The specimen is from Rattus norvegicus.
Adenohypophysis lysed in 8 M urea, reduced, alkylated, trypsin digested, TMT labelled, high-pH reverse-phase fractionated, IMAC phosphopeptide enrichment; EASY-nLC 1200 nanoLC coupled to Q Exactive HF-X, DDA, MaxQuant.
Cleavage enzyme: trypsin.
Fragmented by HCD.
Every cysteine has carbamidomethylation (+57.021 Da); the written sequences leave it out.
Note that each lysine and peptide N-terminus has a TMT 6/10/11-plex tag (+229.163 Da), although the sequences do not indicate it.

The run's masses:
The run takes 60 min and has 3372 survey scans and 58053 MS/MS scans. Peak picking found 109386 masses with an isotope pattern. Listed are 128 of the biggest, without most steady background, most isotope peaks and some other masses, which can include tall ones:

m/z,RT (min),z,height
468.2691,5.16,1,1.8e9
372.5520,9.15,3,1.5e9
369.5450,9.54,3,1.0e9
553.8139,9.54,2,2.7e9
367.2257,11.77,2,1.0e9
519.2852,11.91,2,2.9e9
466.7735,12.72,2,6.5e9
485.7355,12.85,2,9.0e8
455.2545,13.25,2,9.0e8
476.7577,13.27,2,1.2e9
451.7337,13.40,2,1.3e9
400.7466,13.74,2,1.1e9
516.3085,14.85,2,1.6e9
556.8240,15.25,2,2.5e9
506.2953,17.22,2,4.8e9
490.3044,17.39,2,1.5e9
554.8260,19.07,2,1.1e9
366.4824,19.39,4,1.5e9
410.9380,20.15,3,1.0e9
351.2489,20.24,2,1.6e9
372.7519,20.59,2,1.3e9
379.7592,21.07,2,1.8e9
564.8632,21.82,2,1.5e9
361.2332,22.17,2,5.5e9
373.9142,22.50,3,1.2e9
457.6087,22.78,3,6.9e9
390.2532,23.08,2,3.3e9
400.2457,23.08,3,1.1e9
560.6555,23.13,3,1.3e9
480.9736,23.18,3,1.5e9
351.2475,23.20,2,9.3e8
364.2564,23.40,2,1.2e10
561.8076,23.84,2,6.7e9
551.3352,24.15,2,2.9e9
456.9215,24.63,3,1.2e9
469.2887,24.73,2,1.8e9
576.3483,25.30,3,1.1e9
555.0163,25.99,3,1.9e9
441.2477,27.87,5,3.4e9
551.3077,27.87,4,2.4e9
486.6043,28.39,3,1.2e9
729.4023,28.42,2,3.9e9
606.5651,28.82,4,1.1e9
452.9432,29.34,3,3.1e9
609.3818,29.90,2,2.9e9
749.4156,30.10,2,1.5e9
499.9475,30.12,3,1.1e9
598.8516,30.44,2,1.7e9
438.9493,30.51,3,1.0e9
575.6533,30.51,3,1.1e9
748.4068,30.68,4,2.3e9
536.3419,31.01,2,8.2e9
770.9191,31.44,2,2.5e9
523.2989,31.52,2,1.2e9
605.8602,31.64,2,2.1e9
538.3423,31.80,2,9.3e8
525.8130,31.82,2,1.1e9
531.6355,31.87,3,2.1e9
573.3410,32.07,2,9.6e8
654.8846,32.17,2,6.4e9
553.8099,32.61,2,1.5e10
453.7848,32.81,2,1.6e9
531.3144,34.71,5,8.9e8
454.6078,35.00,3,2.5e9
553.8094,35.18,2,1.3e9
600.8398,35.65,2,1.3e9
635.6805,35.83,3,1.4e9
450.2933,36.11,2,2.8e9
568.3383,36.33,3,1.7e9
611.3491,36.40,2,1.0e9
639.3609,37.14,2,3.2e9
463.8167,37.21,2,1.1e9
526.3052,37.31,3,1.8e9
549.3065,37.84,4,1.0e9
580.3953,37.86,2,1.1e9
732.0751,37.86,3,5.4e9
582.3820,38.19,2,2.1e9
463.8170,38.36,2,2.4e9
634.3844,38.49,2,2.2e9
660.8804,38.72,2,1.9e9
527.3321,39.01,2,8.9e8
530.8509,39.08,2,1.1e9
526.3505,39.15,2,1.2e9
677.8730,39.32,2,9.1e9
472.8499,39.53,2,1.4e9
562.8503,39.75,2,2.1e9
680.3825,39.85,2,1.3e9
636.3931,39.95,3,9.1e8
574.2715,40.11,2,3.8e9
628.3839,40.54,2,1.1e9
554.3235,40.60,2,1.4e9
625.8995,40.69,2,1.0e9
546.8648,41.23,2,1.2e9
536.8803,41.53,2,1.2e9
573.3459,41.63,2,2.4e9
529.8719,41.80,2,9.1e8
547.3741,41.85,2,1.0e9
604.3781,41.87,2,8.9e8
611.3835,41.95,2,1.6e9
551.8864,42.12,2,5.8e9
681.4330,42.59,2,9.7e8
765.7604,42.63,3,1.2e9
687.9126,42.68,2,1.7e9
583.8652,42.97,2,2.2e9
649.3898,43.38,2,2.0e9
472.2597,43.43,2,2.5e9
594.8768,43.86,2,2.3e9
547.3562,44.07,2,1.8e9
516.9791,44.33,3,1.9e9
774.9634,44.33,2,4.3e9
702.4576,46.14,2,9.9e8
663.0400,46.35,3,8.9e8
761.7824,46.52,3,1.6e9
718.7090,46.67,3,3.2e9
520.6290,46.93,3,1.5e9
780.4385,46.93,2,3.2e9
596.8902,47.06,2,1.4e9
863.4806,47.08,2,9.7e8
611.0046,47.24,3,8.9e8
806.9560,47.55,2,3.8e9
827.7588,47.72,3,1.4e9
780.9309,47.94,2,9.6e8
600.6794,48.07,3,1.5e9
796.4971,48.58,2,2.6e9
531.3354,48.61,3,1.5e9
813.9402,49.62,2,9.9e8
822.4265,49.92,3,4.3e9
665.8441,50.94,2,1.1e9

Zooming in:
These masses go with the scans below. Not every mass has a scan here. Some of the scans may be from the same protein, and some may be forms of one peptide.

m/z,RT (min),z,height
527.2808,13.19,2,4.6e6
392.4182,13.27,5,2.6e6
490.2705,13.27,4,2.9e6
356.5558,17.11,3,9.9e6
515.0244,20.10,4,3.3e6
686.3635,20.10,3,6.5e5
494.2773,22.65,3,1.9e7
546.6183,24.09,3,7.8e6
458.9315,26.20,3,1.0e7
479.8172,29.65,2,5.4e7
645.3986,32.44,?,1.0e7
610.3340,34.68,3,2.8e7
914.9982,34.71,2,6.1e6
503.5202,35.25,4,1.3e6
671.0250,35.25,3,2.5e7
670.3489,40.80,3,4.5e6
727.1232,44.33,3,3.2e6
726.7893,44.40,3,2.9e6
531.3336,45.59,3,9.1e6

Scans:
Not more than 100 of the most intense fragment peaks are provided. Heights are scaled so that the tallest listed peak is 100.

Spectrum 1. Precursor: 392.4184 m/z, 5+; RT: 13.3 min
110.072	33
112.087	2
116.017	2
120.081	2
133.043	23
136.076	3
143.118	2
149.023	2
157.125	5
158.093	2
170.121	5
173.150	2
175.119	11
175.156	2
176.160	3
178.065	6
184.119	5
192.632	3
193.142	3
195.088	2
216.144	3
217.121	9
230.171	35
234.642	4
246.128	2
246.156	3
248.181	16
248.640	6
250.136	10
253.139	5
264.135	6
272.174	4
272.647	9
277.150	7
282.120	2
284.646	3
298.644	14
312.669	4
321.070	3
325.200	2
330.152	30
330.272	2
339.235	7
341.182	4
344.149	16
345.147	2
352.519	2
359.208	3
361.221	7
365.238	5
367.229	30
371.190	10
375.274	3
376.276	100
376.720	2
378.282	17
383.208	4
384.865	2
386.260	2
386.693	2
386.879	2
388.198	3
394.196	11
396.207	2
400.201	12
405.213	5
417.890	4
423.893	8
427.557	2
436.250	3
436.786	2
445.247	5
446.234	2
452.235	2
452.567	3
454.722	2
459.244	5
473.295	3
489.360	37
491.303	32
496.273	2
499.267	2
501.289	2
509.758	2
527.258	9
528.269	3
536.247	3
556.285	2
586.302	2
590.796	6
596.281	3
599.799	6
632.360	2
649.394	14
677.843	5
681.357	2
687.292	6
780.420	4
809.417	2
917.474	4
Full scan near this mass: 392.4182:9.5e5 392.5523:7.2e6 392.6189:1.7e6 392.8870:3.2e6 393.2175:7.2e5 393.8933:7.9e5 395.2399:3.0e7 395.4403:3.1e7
Assignments: 376.276 -> y1 | 491.303 -> y2 | 246.156 -> y2²⁺ | 359.208 -> b1 | 496.273 -> b2 | 248.640 -> b2²⁺ | 277.150 -> b3²⁺ | 312.669 -> b4²⁺ | 681.357 -> b5 | 341.182 -> b5²⁺ | 780.420 -> b6 | 917.474 -> b7 | 459.244 -> b7²⁺ | 556.285 -> b9²⁺ | 371.190 -> b9³⁺ | 599.799 -> b10²⁺ | 400.201 -> b10³⁺ | 677.843 -> b12²⁺ | 452.235 -> b12³⁺ | 528.269 -> b14³⁺ | 473.295 -> y2-H2O | 590.796 -> b10-H2O²⁺ | 282.120 -> internal HGS | 110.072 -> H immonium | 230.171 -> whole tag | 452.567 -> b12³⁺ 13C
Call: EHGAGVHHGSVGLDK
Certainty: confident, 99%
Competing matches: n/a
From: Multiple coagulation factor deficiency protein 2 homolog (Mcfd2, Q8K5B3)

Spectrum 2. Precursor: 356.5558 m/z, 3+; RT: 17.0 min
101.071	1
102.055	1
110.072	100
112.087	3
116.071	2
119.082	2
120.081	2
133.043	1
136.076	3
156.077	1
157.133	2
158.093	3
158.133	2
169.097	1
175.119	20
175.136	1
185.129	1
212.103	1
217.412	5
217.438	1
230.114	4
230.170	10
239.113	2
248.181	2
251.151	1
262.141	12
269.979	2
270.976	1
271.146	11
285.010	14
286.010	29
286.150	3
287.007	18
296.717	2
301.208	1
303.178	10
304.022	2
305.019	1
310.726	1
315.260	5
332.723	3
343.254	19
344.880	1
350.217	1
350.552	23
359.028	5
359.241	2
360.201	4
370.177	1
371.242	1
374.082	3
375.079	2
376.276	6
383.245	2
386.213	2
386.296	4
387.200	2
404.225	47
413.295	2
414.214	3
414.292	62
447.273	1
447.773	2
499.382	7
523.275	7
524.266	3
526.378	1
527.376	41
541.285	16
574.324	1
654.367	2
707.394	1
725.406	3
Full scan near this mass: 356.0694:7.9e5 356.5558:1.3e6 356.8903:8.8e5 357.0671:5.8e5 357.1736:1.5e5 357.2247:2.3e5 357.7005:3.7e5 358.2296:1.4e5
Assignments: 175.119 -> y1 | 303.178 -> y2 | 404.225 -> y3 | 541.285 -> y4 | 271.146 -> y4²⁺ | 654.367 -> y5 | 725.406 -> y6 | 343.254 -> b1 | 414.292 -> b2 | 527.376 -> b3 | 332.723 -> b4²⁺ | 383.245 -> b5²⁺ | 447.273 -> b6²⁺ | 158.093 -> y1-NH3 | 286.150 -> y2-NH3 | 386.213 -> y3-H2O | 387.200 -> y3-NH3 | 523.275 -> y4-H2O | 262.141 -> y4-H2O²⁺ | 707.394 -> y6-H2O | 315.260 -> a1 | 386.296 -> a2 | 499.382 -> a3 | 350.552 -> precursor-H2O³⁺ | 157.133 -> internal AL-CO | 185.129 -> internal AL | 212.103 -> internal TQ-H2O | 230.114 -> internal TQ | 239.113 -> internal HT | 251.151 -> internal LH | 101.071 -> Q immonium | 110.072 -> H immonium | 112.087 -> R-NH3 immonium | 230.170 -> whole tag
Call: IALHTQR
Certainty: confident, 99%
Competing matches: n/a
From: CREB regulated transcription coactivator 3 (Crtc3, F1LVL6)

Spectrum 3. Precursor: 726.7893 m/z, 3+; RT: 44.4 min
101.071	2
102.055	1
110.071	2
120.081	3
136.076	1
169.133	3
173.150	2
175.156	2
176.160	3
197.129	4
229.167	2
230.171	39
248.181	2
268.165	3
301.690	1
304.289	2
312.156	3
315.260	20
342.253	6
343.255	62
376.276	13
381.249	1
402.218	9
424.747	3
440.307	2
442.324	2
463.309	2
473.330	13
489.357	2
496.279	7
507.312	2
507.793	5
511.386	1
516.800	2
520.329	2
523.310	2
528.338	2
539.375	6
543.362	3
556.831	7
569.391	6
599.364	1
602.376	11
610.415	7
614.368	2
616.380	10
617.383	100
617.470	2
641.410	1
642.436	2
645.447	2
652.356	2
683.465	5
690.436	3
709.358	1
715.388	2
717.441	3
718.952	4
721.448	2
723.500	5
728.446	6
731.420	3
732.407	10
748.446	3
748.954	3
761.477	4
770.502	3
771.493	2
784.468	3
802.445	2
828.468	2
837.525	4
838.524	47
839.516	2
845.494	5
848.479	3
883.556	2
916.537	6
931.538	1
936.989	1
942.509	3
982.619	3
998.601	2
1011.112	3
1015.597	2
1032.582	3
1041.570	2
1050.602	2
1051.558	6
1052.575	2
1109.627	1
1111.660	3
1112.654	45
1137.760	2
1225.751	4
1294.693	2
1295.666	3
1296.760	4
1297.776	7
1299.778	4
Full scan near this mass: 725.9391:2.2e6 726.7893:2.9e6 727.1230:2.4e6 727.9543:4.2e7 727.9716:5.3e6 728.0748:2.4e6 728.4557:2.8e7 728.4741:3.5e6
Assignments: 376.276 -> y1 | 473.330 -> y2 | 683.465 -> y4 | 569.391 -> y6²⁺ | 715.388 -> b4 | 828.468 -> b5 | 942.509 -> b6 | 1041.570 -> b7 | 748.446 -> b9²⁺ | 610.415 -> y7-NH3²⁺ | 102.055 -> E immonium | 230.171 -> whole tag | 748.954 -> b9²⁺ 13C
Call: EENLLNVPKPLPK
Certainty: fairly confident, 90%
Competing matches: n/a
From: CREB regulated transcription coactivator 3 (Crtc3, F1LVL6)

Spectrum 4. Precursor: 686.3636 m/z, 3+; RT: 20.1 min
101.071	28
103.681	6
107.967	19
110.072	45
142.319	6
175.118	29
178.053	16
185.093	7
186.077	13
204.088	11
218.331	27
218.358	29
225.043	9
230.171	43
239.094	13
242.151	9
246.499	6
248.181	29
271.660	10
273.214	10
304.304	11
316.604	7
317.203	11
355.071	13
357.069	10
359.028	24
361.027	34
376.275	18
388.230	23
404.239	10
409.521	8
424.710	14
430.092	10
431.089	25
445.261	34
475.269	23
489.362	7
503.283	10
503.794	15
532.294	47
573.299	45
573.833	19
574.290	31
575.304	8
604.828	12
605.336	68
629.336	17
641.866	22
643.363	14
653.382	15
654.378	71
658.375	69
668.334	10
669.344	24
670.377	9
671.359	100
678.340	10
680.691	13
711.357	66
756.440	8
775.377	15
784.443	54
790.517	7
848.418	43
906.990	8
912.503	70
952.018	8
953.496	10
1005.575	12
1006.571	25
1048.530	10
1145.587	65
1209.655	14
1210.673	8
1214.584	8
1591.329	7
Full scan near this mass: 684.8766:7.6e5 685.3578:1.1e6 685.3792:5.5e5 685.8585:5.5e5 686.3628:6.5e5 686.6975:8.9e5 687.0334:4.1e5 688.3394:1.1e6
Assignments: 175.118 -> y1 | 388.230 -> y3 | 574.290 -> y5 | 711.357 -> y6 | 848.418 -> y7 | 424.710 -> y7²⁺ | 1048.530 -> y9 | 1145.587 -> y10 | 573.299 -> y10²⁺ | 445.261 -> b3 | 671.359 -> b5 | 784.443 -> b6 | 912.503 -> b7 | 1209.655 -> b10 | 643.363 -> a5 | 680.691 -> precursor-NH3³⁺ | 101.071 -> Q immonium | 110.072 -> H immonium | 230.171 -> whole tag
Call: GSAPELQPSLHHADNVR
Certainty: confident, 98%
Competing matches: n/a
From: CREB regulated transcription coactivator 3 (Crtc3, F1LVL6)

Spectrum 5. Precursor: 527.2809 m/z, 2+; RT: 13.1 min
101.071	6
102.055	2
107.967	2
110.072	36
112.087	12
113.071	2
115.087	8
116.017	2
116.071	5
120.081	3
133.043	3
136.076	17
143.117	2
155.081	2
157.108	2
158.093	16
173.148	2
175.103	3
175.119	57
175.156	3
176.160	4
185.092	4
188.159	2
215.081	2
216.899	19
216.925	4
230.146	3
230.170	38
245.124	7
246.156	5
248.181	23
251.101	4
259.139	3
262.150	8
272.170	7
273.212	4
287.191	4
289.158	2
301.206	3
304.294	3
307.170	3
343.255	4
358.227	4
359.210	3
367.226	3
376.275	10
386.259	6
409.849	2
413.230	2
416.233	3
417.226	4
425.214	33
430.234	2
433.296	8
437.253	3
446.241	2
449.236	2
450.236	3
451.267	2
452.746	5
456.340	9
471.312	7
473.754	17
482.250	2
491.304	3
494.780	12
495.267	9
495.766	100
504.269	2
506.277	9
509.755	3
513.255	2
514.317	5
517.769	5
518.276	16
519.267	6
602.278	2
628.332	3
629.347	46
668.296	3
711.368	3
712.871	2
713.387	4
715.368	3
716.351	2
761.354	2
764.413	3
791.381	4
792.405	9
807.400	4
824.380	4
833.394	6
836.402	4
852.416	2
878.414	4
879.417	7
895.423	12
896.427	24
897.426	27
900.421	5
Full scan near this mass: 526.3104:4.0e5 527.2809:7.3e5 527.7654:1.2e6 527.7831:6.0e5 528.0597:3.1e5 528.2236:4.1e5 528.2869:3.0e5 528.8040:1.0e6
Assignments: 175.119 -> y1 | 262.150 -> y2 | 425.214 -> y3 | 668.296 -> y5 | 287.191 -> b1 | 386.259 -> b2 | 514.317 -> b3 | 629.347 -> b4 | 792.405 -> b5 | 157.108 -> y1-H2O | 158.093 -> y1-NH3 | 245.124 -> y2-NH3 | 764.413 -> a5 | 518.276 -> precursor-H2O²⁺ | 101.071 -> Q immonium | 112.087 -> R-NH3 immonium | 136.076 -> Y immonium | 230.170 -> whole tag
Call: GVQDYSR
Certainty: confident, 98%
Competing matches: n/a
From: Centrosomal protein 135 (Cep135, D3ZI35)

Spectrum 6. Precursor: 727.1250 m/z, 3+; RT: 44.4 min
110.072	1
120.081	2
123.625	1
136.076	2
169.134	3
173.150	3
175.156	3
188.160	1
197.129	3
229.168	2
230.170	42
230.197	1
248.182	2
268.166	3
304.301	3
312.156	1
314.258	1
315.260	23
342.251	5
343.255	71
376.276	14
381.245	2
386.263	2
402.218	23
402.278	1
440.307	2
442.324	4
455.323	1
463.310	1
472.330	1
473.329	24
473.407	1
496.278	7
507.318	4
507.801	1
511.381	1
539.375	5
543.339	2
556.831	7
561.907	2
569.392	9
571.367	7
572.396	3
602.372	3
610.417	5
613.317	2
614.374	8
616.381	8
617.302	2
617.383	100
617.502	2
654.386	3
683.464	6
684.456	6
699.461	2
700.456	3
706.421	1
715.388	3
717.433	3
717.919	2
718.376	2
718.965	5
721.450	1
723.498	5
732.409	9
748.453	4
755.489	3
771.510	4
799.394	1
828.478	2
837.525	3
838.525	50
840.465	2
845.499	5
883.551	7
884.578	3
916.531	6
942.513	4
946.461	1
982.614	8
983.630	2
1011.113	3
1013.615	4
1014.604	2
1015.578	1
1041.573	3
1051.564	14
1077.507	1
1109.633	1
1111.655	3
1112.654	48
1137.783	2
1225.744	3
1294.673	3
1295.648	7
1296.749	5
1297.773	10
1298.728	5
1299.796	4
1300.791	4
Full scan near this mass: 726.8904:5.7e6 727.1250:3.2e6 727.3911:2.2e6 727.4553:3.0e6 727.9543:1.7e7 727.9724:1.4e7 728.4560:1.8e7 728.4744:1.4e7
Assignments: 376.276 -> y1 | 473.329 -> y2 | 683.464 -> y4 | 1137.783 -> y6 | 569.392 -> y6²⁺ | 715.388 -> b4 | 828.478 -> b5 | 942.513 -> b6 | 1041.573 -> b7 | 748.453 -> b9²⁺ | 610.417 -> y7-NH3²⁺ | 837.525 -> y11-NH3²⁺ | 230.170 -> whole tag
Call: EENLLNVPKPLPK isolated at M+1
Certainty: tentative, 60%
Competing matches: n/a
From: CREB regulated transcription coactivator 3 (Crtc3, F1LVL6), if the peptide is right

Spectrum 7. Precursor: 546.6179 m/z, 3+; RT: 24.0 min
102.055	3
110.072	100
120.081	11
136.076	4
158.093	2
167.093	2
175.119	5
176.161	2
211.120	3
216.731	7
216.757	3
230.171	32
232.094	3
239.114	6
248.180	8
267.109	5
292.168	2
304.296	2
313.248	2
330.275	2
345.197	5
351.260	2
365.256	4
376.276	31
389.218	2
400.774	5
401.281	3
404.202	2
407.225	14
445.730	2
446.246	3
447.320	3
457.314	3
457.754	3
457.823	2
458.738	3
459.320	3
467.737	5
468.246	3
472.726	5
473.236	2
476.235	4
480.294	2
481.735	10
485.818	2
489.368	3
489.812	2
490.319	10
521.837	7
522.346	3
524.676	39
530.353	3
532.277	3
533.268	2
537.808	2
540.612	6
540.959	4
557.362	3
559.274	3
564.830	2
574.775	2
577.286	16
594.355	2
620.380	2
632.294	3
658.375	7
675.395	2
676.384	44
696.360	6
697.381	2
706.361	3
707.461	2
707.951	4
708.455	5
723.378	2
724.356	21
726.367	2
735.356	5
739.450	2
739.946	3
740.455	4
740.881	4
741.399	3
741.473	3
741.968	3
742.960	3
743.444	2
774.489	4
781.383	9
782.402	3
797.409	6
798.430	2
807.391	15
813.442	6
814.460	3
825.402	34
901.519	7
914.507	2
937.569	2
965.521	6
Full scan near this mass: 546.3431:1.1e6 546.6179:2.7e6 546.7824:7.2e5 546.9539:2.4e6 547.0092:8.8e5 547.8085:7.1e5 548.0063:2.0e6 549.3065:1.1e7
Assignments: 376.276 -> y1 | 490.319 -> y2 | 676.384 -> y4 | 813.442 -> y5 | 407.225 -> y5²⁺ | 457.754 -> y6²⁺ | 345.197 -> b1 | 476.235 -> b2 | 577.286 -> b3 | 724.356 -> b4 | 825.402 -> b5 | 481.735 -> b6²⁺ | 658.375 -> y4-H2O | 559.274 -> b3-H2O | 807.391 -> b5-H2O | 472.726 -> b6-H2O²⁺ | 696.360 -> a4 | 797.409 -> a5 | 540.612 -> precursor-H2O³⁺ | 211.120 -> internal TH-CO | 239.114 -> internal TH | 267.109 -> internal HE | 102.055 -> E immonium | 110.072 -> H immonium | 120.081 -> F immonium | 230.171 -> whole tag
Call: DMTFTHEGNK
Certainty: confident, 99%
Competing matches: n/a
From: Rap guanine nucleotide exchange factor 4 (Rapgef4, D3KR63)

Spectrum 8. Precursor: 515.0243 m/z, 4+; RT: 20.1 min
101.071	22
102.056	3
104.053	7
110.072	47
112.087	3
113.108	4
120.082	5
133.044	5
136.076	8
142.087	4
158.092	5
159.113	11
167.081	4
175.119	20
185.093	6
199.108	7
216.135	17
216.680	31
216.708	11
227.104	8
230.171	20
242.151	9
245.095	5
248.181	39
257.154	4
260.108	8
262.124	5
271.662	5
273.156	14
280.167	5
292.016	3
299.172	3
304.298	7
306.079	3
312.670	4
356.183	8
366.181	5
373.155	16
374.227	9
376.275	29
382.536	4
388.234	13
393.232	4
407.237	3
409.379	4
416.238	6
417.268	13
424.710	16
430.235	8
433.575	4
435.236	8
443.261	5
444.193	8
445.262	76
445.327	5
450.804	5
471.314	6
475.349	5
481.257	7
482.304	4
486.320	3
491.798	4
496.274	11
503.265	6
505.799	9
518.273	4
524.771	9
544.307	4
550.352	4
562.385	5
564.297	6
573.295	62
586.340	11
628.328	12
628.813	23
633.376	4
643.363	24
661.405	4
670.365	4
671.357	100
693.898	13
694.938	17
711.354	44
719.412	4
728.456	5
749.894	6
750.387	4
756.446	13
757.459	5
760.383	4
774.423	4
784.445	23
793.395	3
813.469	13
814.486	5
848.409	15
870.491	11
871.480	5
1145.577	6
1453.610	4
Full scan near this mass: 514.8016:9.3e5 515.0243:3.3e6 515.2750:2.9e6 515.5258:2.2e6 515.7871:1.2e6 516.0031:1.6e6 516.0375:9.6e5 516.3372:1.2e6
Same neutral mass as scan 4, in a different charge state and at about the same time. Shared peaks include that scan's b6, y1, y3, y6, y7, y7²⁺, y10 and y10²⁺.
Assignments: 175.119 -> y1 | 388.234 -> y3 | 503.265 -> y4 | 711.354 -> y6 | 356.183 -> y6²⁺ | 848.409 -> y7 | 424.710 -> y7²⁺ | 481.257 -> y8²⁺ | 524.771 -> y9²⁺ | 1145.577 -> y10 | 573.295 -> y10²⁺ | 382.536 -> y10³⁺ | 374.227 -> b2 | 445.262 -> b3 | 671.357 -> b5 | 784.445 -> b6 | 628.328 -> b16³⁺ | 158.092 -> y1-NH3 | 564.297 -> y10-H2O²⁺ | 628.813 -> y11-NH3²⁺ | 417.268 -> a3 | 643.363 -> a5 | 756.446 -> a6 | 167.081 -> internal PS-H2O | 185.093 -> internal PS | 199.108 -> internal PE-CO | 227.104 -> internal PE | 242.151 -> internal LQ | 435.236 -> internal PSLH | 101.071 -> Q immonium | 102.056 -> E immonium | 110.072 -> H immonium | 112.087 -> R-NH3 immonium | 230.171 -> whole tag
Call: GSAPELQPSLHHADNVR
Certainty: confident, 99%
Competing matches: n/a
From: CREB regulated transcription coactivator 3 (Crtc3, F1LVL6)

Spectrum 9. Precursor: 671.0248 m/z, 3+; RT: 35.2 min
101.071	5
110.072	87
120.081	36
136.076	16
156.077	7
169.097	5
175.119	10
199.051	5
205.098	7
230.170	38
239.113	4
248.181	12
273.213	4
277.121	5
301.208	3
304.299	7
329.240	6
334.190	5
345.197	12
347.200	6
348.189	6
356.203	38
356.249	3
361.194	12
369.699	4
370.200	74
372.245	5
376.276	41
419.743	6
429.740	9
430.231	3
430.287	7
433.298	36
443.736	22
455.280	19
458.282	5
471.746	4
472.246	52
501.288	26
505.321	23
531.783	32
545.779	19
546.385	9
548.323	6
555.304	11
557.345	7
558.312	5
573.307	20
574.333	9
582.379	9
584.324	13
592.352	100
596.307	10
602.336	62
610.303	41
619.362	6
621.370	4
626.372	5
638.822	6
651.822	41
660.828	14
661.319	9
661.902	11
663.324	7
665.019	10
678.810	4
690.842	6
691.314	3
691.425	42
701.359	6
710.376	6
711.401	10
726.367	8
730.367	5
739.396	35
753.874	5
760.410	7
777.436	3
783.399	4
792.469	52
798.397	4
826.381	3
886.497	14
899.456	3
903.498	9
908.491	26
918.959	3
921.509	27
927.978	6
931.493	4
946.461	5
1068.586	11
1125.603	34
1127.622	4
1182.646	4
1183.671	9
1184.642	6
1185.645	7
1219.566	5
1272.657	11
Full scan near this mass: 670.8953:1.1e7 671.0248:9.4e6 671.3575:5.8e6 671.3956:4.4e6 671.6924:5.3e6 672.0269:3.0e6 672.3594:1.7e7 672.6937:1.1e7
Assignments: 376.276 -> y1 | 505.321 -> y2 | 592.352 -> y3 | 691.425 -> y4 | 792.469 -> y5 | 921.509 -> y6 | 1068.586 -> y7 | 1125.603 -> y8 | 1272.657 -> y9 | 301.208 -> b1 | 372.245 -> b2 | 501.288 -> b3 | 602.336 -> b4 | 739.396 -> b5 | 370.200 -> b5²⁺ | 443.736 -> b6²⁺ | 472.246 -> b7²⁺ | 545.779 -> b8²⁺ | 610.303 -> b9²⁺ | 660.828 -> b10²⁺ | 753.874 -> b12²⁺ | 903.498 -> y6-H2O | 584.324 -> b4-H2O | 361.194 -> b5-H2O²⁺ | 651.822 -> b10-H2O²⁺ | 701.359 -> b11-H2O²⁺ | 273.213 -> a1 | 711.401 -> a5 | 665.019 -> precursor-H2O³⁺ | 205.098 -> internal FG | 239.113 -> internal TH | 277.121 -> internal FE | 110.072 -> H immonium | 120.081 -> F immonium | 230.170 -> whole tag
Call: AAETHFGFETVSEK
Certainty: confident, 99%
Competing matches: n/a
From: 2-methoxy-6-polyprenyl-1,4-benzoquinol methylase, mitochondrial (Coq5, Q4G064)

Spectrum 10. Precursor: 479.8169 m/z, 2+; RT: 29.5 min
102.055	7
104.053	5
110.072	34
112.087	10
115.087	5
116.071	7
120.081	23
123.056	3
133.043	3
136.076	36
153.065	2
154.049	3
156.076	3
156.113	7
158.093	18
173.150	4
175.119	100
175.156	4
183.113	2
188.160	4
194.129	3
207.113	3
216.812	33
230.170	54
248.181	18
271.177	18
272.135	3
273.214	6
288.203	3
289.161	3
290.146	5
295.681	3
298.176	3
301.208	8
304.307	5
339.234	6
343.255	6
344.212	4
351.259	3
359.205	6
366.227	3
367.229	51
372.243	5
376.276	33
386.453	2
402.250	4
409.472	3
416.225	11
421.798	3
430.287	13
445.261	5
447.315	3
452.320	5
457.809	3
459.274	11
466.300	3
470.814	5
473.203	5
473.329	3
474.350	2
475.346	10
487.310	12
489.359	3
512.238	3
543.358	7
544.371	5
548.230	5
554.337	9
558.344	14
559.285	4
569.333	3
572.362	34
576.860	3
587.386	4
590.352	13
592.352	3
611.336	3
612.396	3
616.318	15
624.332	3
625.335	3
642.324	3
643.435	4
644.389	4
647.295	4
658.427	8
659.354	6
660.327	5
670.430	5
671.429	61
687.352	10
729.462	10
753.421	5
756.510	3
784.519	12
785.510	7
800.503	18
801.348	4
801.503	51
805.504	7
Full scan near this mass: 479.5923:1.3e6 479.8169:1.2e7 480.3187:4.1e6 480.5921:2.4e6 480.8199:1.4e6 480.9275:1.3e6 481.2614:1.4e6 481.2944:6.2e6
Assignments: 175.119 -> y1 | 288.203 -> y2 | 587.386 -> y5 | 658.427 -> y6 | 301.208 -> b1 | 372.243 -> b2 | 459.274 -> b3 | 572.362 -> b4 | 671.429 -> b5 | 784.519 -> b6 | 158.093 -> y1-NH3 | 271.177 -> y2-NH3 | 273.214 -> a1 | 643.435 -> a5 | 470.814 -> precursor-H2O²⁺ | 112.087 -> R-NH3 immonium | 230.170 -> whole tag
Call: AASIVLR
Certainty: tentative, 45%
Competing matches: n/a
From: Rap guanine nucleotide exchange factor 4 (Rapgef4, D3KR63), if the peptide is right

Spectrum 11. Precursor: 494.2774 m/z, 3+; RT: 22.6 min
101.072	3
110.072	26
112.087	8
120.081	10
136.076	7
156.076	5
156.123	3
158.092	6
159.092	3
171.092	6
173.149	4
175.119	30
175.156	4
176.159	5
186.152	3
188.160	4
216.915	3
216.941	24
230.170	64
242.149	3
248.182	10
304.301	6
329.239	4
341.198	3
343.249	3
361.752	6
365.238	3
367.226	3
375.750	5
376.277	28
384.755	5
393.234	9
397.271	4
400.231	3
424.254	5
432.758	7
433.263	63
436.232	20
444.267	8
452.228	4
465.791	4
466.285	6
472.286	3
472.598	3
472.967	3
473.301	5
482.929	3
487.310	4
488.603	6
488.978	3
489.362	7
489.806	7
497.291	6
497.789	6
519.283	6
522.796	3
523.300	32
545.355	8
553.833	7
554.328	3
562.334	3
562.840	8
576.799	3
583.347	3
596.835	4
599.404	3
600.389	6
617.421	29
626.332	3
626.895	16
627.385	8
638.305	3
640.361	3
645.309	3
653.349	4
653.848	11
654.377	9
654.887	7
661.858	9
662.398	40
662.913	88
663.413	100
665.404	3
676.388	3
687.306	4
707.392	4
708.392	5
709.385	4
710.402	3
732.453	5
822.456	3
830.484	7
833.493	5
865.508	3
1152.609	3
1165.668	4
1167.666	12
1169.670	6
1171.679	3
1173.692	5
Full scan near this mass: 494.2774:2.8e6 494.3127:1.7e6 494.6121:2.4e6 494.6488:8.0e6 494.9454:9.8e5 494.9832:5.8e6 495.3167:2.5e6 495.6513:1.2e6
Assignments: 175.119 -> y1 | 436.232 -> y3 | 519.283 -> y6²⁺ | 576.799 -> y7²⁺ | 329.239 -> b1 | 444.267 -> b2 | 465.791 -> b4²⁺ | 523.300 -> b5²⁺ | 596.835 -> b6²⁺ | 158.092 -> y1-NH3 | 488.603 -> precursor-NH3³⁺ | 112.087 -> R-NH3 immonium | 120.081 -> F immonium | 230.170 -> whole tag
Call: VDKEDFNR
Certainty: fairly confident, 90%
Competing matches: n/a
From: Rap guanine nucleotide exchange factor 4 (Rapgef4, D3KR63)

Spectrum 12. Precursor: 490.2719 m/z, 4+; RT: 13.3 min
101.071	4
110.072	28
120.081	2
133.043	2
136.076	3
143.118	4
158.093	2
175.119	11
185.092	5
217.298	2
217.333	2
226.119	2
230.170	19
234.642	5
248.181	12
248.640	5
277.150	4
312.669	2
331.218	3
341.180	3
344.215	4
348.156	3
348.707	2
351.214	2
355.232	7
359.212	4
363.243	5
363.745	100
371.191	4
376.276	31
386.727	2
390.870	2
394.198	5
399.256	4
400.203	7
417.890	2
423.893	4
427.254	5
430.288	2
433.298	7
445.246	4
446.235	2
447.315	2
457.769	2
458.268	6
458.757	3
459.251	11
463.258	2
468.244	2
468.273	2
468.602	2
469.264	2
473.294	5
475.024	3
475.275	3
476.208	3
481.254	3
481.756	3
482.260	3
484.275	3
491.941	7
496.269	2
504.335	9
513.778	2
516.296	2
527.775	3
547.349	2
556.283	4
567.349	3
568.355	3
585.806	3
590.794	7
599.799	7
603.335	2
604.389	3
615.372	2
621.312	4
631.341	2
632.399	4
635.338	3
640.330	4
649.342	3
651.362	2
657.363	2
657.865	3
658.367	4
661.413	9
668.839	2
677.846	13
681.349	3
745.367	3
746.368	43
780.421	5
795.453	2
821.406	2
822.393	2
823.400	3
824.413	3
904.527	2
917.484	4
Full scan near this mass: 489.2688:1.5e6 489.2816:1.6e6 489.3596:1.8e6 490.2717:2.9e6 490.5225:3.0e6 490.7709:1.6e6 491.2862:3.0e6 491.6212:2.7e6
The same neutral mass as scan 1, at another charge and at about the same time. Recurring here: scan 1's b6, b7, b9²⁺, b9³⁺, b10²⁺, b10³⁺, b12²⁺ and y1.
Assignments: 376.276 -> y1 | 604.389 -> y3 | 661.413 -> y4 | 904.527 -> y7 | 469.264 -> y12³⁺ | 359.212 -> b1 | 496.269 -> b2 | 248.640 -> b2²⁺ | 277.150 -> b3²⁺ | 312.669 -> b4²⁺ | 681.349 -> b5 | 341.180 -> b5²⁺ | 780.421 -> b6 | 917.484 -> b7 | 527.775 -> b8²⁺ | 556.283 -> b9²⁺ | 371.191 -> b9³⁺ | 599.799 -> b10²⁺ | 400.203 -> b10³⁺ | 649.342 -> b11²⁺ | 677.846 -> b12²⁺ | 473.294 -> y2-H2O | 590.794 -> b10-H2O²⁺ | 640.330 -> b11-H2O²⁺ | 668.839 -> b12-H2O²⁺ | 331.218 -> a1 | 468.273 -> a2 | 110.072 -> H immonium | 230.170 -> whole tag
Call: EHGAGVHHGSVGLDK
Certainty: confident, 99%
Competing matches: n/a
From: Multiple coagulation factor deficiency protein 2 homolog (Mcfd2, Q8K5B3)

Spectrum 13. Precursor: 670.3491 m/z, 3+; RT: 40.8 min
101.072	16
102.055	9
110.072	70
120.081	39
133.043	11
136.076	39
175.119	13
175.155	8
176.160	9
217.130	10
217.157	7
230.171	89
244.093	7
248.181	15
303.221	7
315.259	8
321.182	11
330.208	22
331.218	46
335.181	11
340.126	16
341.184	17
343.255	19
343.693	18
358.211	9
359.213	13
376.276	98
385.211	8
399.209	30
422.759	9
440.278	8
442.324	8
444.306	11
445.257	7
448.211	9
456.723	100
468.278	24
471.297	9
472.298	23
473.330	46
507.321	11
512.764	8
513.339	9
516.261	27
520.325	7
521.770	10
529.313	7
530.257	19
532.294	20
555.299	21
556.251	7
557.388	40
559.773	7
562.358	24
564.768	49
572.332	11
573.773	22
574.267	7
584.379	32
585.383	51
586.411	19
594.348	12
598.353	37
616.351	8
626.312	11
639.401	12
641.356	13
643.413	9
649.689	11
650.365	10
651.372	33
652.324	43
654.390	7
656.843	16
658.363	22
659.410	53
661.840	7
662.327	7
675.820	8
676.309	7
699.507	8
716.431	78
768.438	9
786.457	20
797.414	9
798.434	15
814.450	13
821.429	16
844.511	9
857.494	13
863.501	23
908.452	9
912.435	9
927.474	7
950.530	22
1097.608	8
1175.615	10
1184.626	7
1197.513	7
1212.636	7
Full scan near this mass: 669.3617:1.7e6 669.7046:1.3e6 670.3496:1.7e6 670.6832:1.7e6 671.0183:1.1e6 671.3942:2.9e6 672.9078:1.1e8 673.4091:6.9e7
Assignments: 376.276 -> y1 | 562.358 -> y2 | 659.410 -> y3 | 330.208 -> y3²⁺ | 716.431 -> y4 | 863.501 -> y5 | 950.530 -> y6 | 1097.608 -> y7 | 1212.636 -> y8 | 445.257 -> b2 | 532.294 -> b3 | 335.181 -> b4²⁺ | 797.414 -> b5 | 399.209 -> b5²⁺ | 912.435 -> b6 | 456.723 -> b6²⁺ | 530.257 -> b7²⁺ | 573.773 -> b8²⁺ | 675.820 -> b10²⁺ | 661.840 -> y9-H2O²⁺ | 662.327 -> y9-NH3²⁺ | 652.324 -> b4-NH3 | 448.211 -> b6-NH3²⁺ | 564.768 -> b8-H2O²⁺ | 244.093 -> internal QD | 101.072 -> Q immonium | 110.072 -> H immonium | 120.081 -> F immonium | 230.171 -> whole tag
Call: QSSHQDFSFGPWK
Certainty: confident, 99%
Competing matches: n/a
From: TIP41-like protein (Tiprl, A2VCX1)

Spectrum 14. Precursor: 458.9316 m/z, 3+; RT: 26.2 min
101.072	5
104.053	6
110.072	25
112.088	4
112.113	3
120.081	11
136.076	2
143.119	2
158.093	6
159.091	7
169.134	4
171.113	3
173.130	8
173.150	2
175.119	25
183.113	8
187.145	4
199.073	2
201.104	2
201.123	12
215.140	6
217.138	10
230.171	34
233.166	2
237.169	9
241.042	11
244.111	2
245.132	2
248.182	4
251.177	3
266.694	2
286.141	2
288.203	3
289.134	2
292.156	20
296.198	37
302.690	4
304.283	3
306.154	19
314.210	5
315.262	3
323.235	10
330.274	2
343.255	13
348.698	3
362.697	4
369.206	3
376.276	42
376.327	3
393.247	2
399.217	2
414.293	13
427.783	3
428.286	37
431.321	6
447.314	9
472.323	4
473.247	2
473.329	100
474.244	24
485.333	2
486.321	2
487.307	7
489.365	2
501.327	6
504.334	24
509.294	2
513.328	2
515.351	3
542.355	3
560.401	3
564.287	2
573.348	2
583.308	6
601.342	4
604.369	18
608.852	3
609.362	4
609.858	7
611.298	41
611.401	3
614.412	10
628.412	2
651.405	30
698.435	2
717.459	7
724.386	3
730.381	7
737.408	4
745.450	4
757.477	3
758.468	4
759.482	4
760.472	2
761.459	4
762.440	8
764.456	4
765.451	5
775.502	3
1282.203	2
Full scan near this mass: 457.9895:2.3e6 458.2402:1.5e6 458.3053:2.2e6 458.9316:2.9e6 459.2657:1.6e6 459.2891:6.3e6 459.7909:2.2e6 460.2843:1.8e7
Assignments: 376.276 -> y1 | 504.334 -> y2 | 651.405 -> y3 | 474.244 -> b2 | 611.298 -> b3 | 306.154 -> b3²⁺ | 724.386 -> b4 | 362.697 -> b4²⁺ | 487.307 -> y2-NH3 | 583.308 -> a3 | 101.072 -> Q immonium | 110.072 -> H immonium | 120.081 -> F immonium | 230.171 -> whole tag
Call: EDHIFQK
Certainty: fairly confident, 95%
Competing matches: n/a
From: Programmed cell death protein 2 (Pdcd2, P47816)

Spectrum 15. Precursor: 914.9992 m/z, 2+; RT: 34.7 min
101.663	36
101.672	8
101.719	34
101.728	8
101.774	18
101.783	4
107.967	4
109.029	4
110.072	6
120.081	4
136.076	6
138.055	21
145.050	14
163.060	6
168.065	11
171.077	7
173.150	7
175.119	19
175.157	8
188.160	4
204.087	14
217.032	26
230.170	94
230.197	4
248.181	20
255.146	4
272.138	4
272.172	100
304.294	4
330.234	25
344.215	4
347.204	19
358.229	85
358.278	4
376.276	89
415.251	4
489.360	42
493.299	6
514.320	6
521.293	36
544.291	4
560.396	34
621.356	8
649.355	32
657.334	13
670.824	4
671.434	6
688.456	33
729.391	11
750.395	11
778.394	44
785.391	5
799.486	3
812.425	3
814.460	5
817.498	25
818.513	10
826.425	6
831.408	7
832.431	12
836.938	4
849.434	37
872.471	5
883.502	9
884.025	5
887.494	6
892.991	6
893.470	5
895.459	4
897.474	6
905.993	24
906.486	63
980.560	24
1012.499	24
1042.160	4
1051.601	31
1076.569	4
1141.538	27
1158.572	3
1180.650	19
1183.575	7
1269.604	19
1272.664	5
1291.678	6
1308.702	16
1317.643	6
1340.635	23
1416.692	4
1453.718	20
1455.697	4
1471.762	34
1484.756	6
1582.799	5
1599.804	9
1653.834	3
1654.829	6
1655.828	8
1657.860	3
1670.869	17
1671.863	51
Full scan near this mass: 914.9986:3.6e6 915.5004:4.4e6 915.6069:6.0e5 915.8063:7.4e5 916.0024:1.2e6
Assignments: 376.276 -> y1 | 489.360 -> y2 | 560.396 -> y3 | 688.456 -> y4 | 817.498 -> y5 | 980.560 -> y6 | 1051.601 -> y7 | 1180.650 -> y8 | 1308.702 -> y9 | 1471.762 -> y10 | 358.229 -> b1 | 521.293 -> b2 | 649.355 -> b3 | 778.394 -> b4 | 849.434 -> b5 | 1012.499 -> b6 | 1141.538 -> b7 | 1269.604 -> b8 | 1340.635 -> b9 | 1453.718 -> b10 | 671.434 -> y4-NH3 | 799.486 -> y5-H2O | 1291.678 -> y9-NH3 | 330.234 -> a1 | 493.299 -> a2 | 621.356 -> a3 | 750.395 -> a4 | 905.993 -> precursor-H2O²⁺ | 906.486 -> precursor-NH3²⁺ | 136.076 -> Y immonium | 230.170 -> whole tag
Call: QYQEAYEQALK
Certainty: confident, 99%
Competing matches: n/a
From: Annexin A3 (Anxa3, P14669)
Further peaks fit a co-eluting peptide: NAVTQEFGPVPDTAR [z=2] - 175.119 -> y1 | 347.204 -> y3 | 415.251 -> b2 | 514.320 -> b3 | 812.425 -> y8 | 872.471 -> b6 | 1317.643 -> y12 | 1484.756 -> b12

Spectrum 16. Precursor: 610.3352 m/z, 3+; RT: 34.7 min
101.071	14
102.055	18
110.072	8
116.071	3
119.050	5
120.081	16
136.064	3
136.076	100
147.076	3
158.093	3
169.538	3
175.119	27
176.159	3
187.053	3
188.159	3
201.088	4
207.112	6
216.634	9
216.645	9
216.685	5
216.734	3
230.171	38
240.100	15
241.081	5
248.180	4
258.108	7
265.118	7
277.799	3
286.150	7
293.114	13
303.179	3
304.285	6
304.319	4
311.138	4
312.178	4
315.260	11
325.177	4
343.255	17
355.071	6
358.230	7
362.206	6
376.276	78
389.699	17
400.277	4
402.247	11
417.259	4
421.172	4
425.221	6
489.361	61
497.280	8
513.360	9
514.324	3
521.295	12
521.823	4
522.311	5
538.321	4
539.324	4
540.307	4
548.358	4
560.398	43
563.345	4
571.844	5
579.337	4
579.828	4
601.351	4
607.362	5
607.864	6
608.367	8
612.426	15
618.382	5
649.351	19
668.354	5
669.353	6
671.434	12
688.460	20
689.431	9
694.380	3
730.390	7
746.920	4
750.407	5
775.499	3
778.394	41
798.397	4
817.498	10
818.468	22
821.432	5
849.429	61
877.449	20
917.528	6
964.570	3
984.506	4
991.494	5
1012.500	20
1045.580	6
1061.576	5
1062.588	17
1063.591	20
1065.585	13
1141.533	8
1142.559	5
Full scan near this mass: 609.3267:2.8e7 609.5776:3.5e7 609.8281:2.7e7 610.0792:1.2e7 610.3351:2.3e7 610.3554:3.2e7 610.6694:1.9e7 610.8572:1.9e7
The same neutral mass as scan 15, at another charge and at about the same time. Recurring here: scan 15's b5, b6, b7, y1, y2, y3, y4 and y5.
Assignments: 376.276 -> y1 | 489.361 -> y2 | 560.398 -> y3 | 688.460 -> y4 | 817.498 -> y5 | 358.230 -> b1 | 521.295 -> b2 | 649.351 -> b3 | 778.394 -> b4 | 849.429 -> b5 | 1012.500 -> b6 | 1141.533 -> b7 | 671.434 -> y4-NH3 | 821.432 -> a5 | 984.506 -> a6 | 201.088 -> internal EA | 240.100 -> internal QE-H2O | 258.108 -> internal QE | 265.118 -> internal YE-CO | 293.114 -> internal YE | 421.172 -> internal YQE | 101.071 -> Q immonium | 102.055 -> E immonium | 136.076 -> Y immonium | 230.171 -> whole tag
Call: QYQEAYEQALK
Certainty: confident, 99%
Competing matches: n/a
From: Annexin A3 (Anxa3, P14669)
Further peaks fit a co-eluting peptide: LFGAAEVQR [z=2] - 175.119 -> y1 | 303.179 -> y2 | 402.247 -> y3 | 618.382 -> b4 | 730.390 -> y7 | 818.468 -> b6 | 877.449 -> y8 | 917.528 -> b7

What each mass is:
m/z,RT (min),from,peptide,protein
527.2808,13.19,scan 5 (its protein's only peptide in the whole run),GVQDYSR,Cep135 (rests on one peptide)
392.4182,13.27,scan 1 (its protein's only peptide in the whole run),EHGAGVHHGSVGLDK,Mcfd2 (rests on one peptide)
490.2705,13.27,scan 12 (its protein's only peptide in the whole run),EHGAGVHHGSVGLDK,Mcfd2 (rests on one peptide)
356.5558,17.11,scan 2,IALHTQR,Crtc3
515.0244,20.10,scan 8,GSAPELQPSLHHADNVR,Crtc3
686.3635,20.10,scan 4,GSAPELQPSLHHADNVR,Crtc3
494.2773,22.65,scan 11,VDKEDFNR,Rapgef4
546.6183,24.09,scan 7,DMTFTHEGNK,Rapgef4
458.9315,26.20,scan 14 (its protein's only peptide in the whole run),EDHIFQK,Pdcd2 (rests on one peptide)
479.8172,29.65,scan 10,AASIVLR (only a guess),"Rapgef4, if the peptide is right"
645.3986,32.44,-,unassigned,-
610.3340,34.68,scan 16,QYQEAYEQALK,Anxa3
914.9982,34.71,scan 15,QYQEAYEQALK,Anxa3
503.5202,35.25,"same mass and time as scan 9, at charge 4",AAETHFGFETVSEK,Coq5
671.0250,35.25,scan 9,AAETHFGFETVSEK,Coq5
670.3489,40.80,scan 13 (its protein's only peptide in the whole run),QSSHQDFSFGPWK,Tiprl (rests on one peptide)
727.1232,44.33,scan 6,EENLLNVPKPLPK isolated at M+1 (uncertain),"Crtc3, if the peptide is right"
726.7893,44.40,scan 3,EENLLNVPKPLPK,Crtc3
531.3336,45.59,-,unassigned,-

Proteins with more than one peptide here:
- Scans 2, 3, 4 and 8: 3 peptides of CREB regulated transcription coactivator 3 (Crtc3, F1LVL6). These scans cover residues 19-25, 71-87 and 201-213 of its 606 residues. Scan 6 may belong here too.
- Scans 7 and 11: 2 peptides of Rap guanine nucleotide exchange factor 4 (Rapgef4, D3KR63). These scans cover residues 448-455 and 930-939 of its 1011 residues. Scan 10 may belong here too.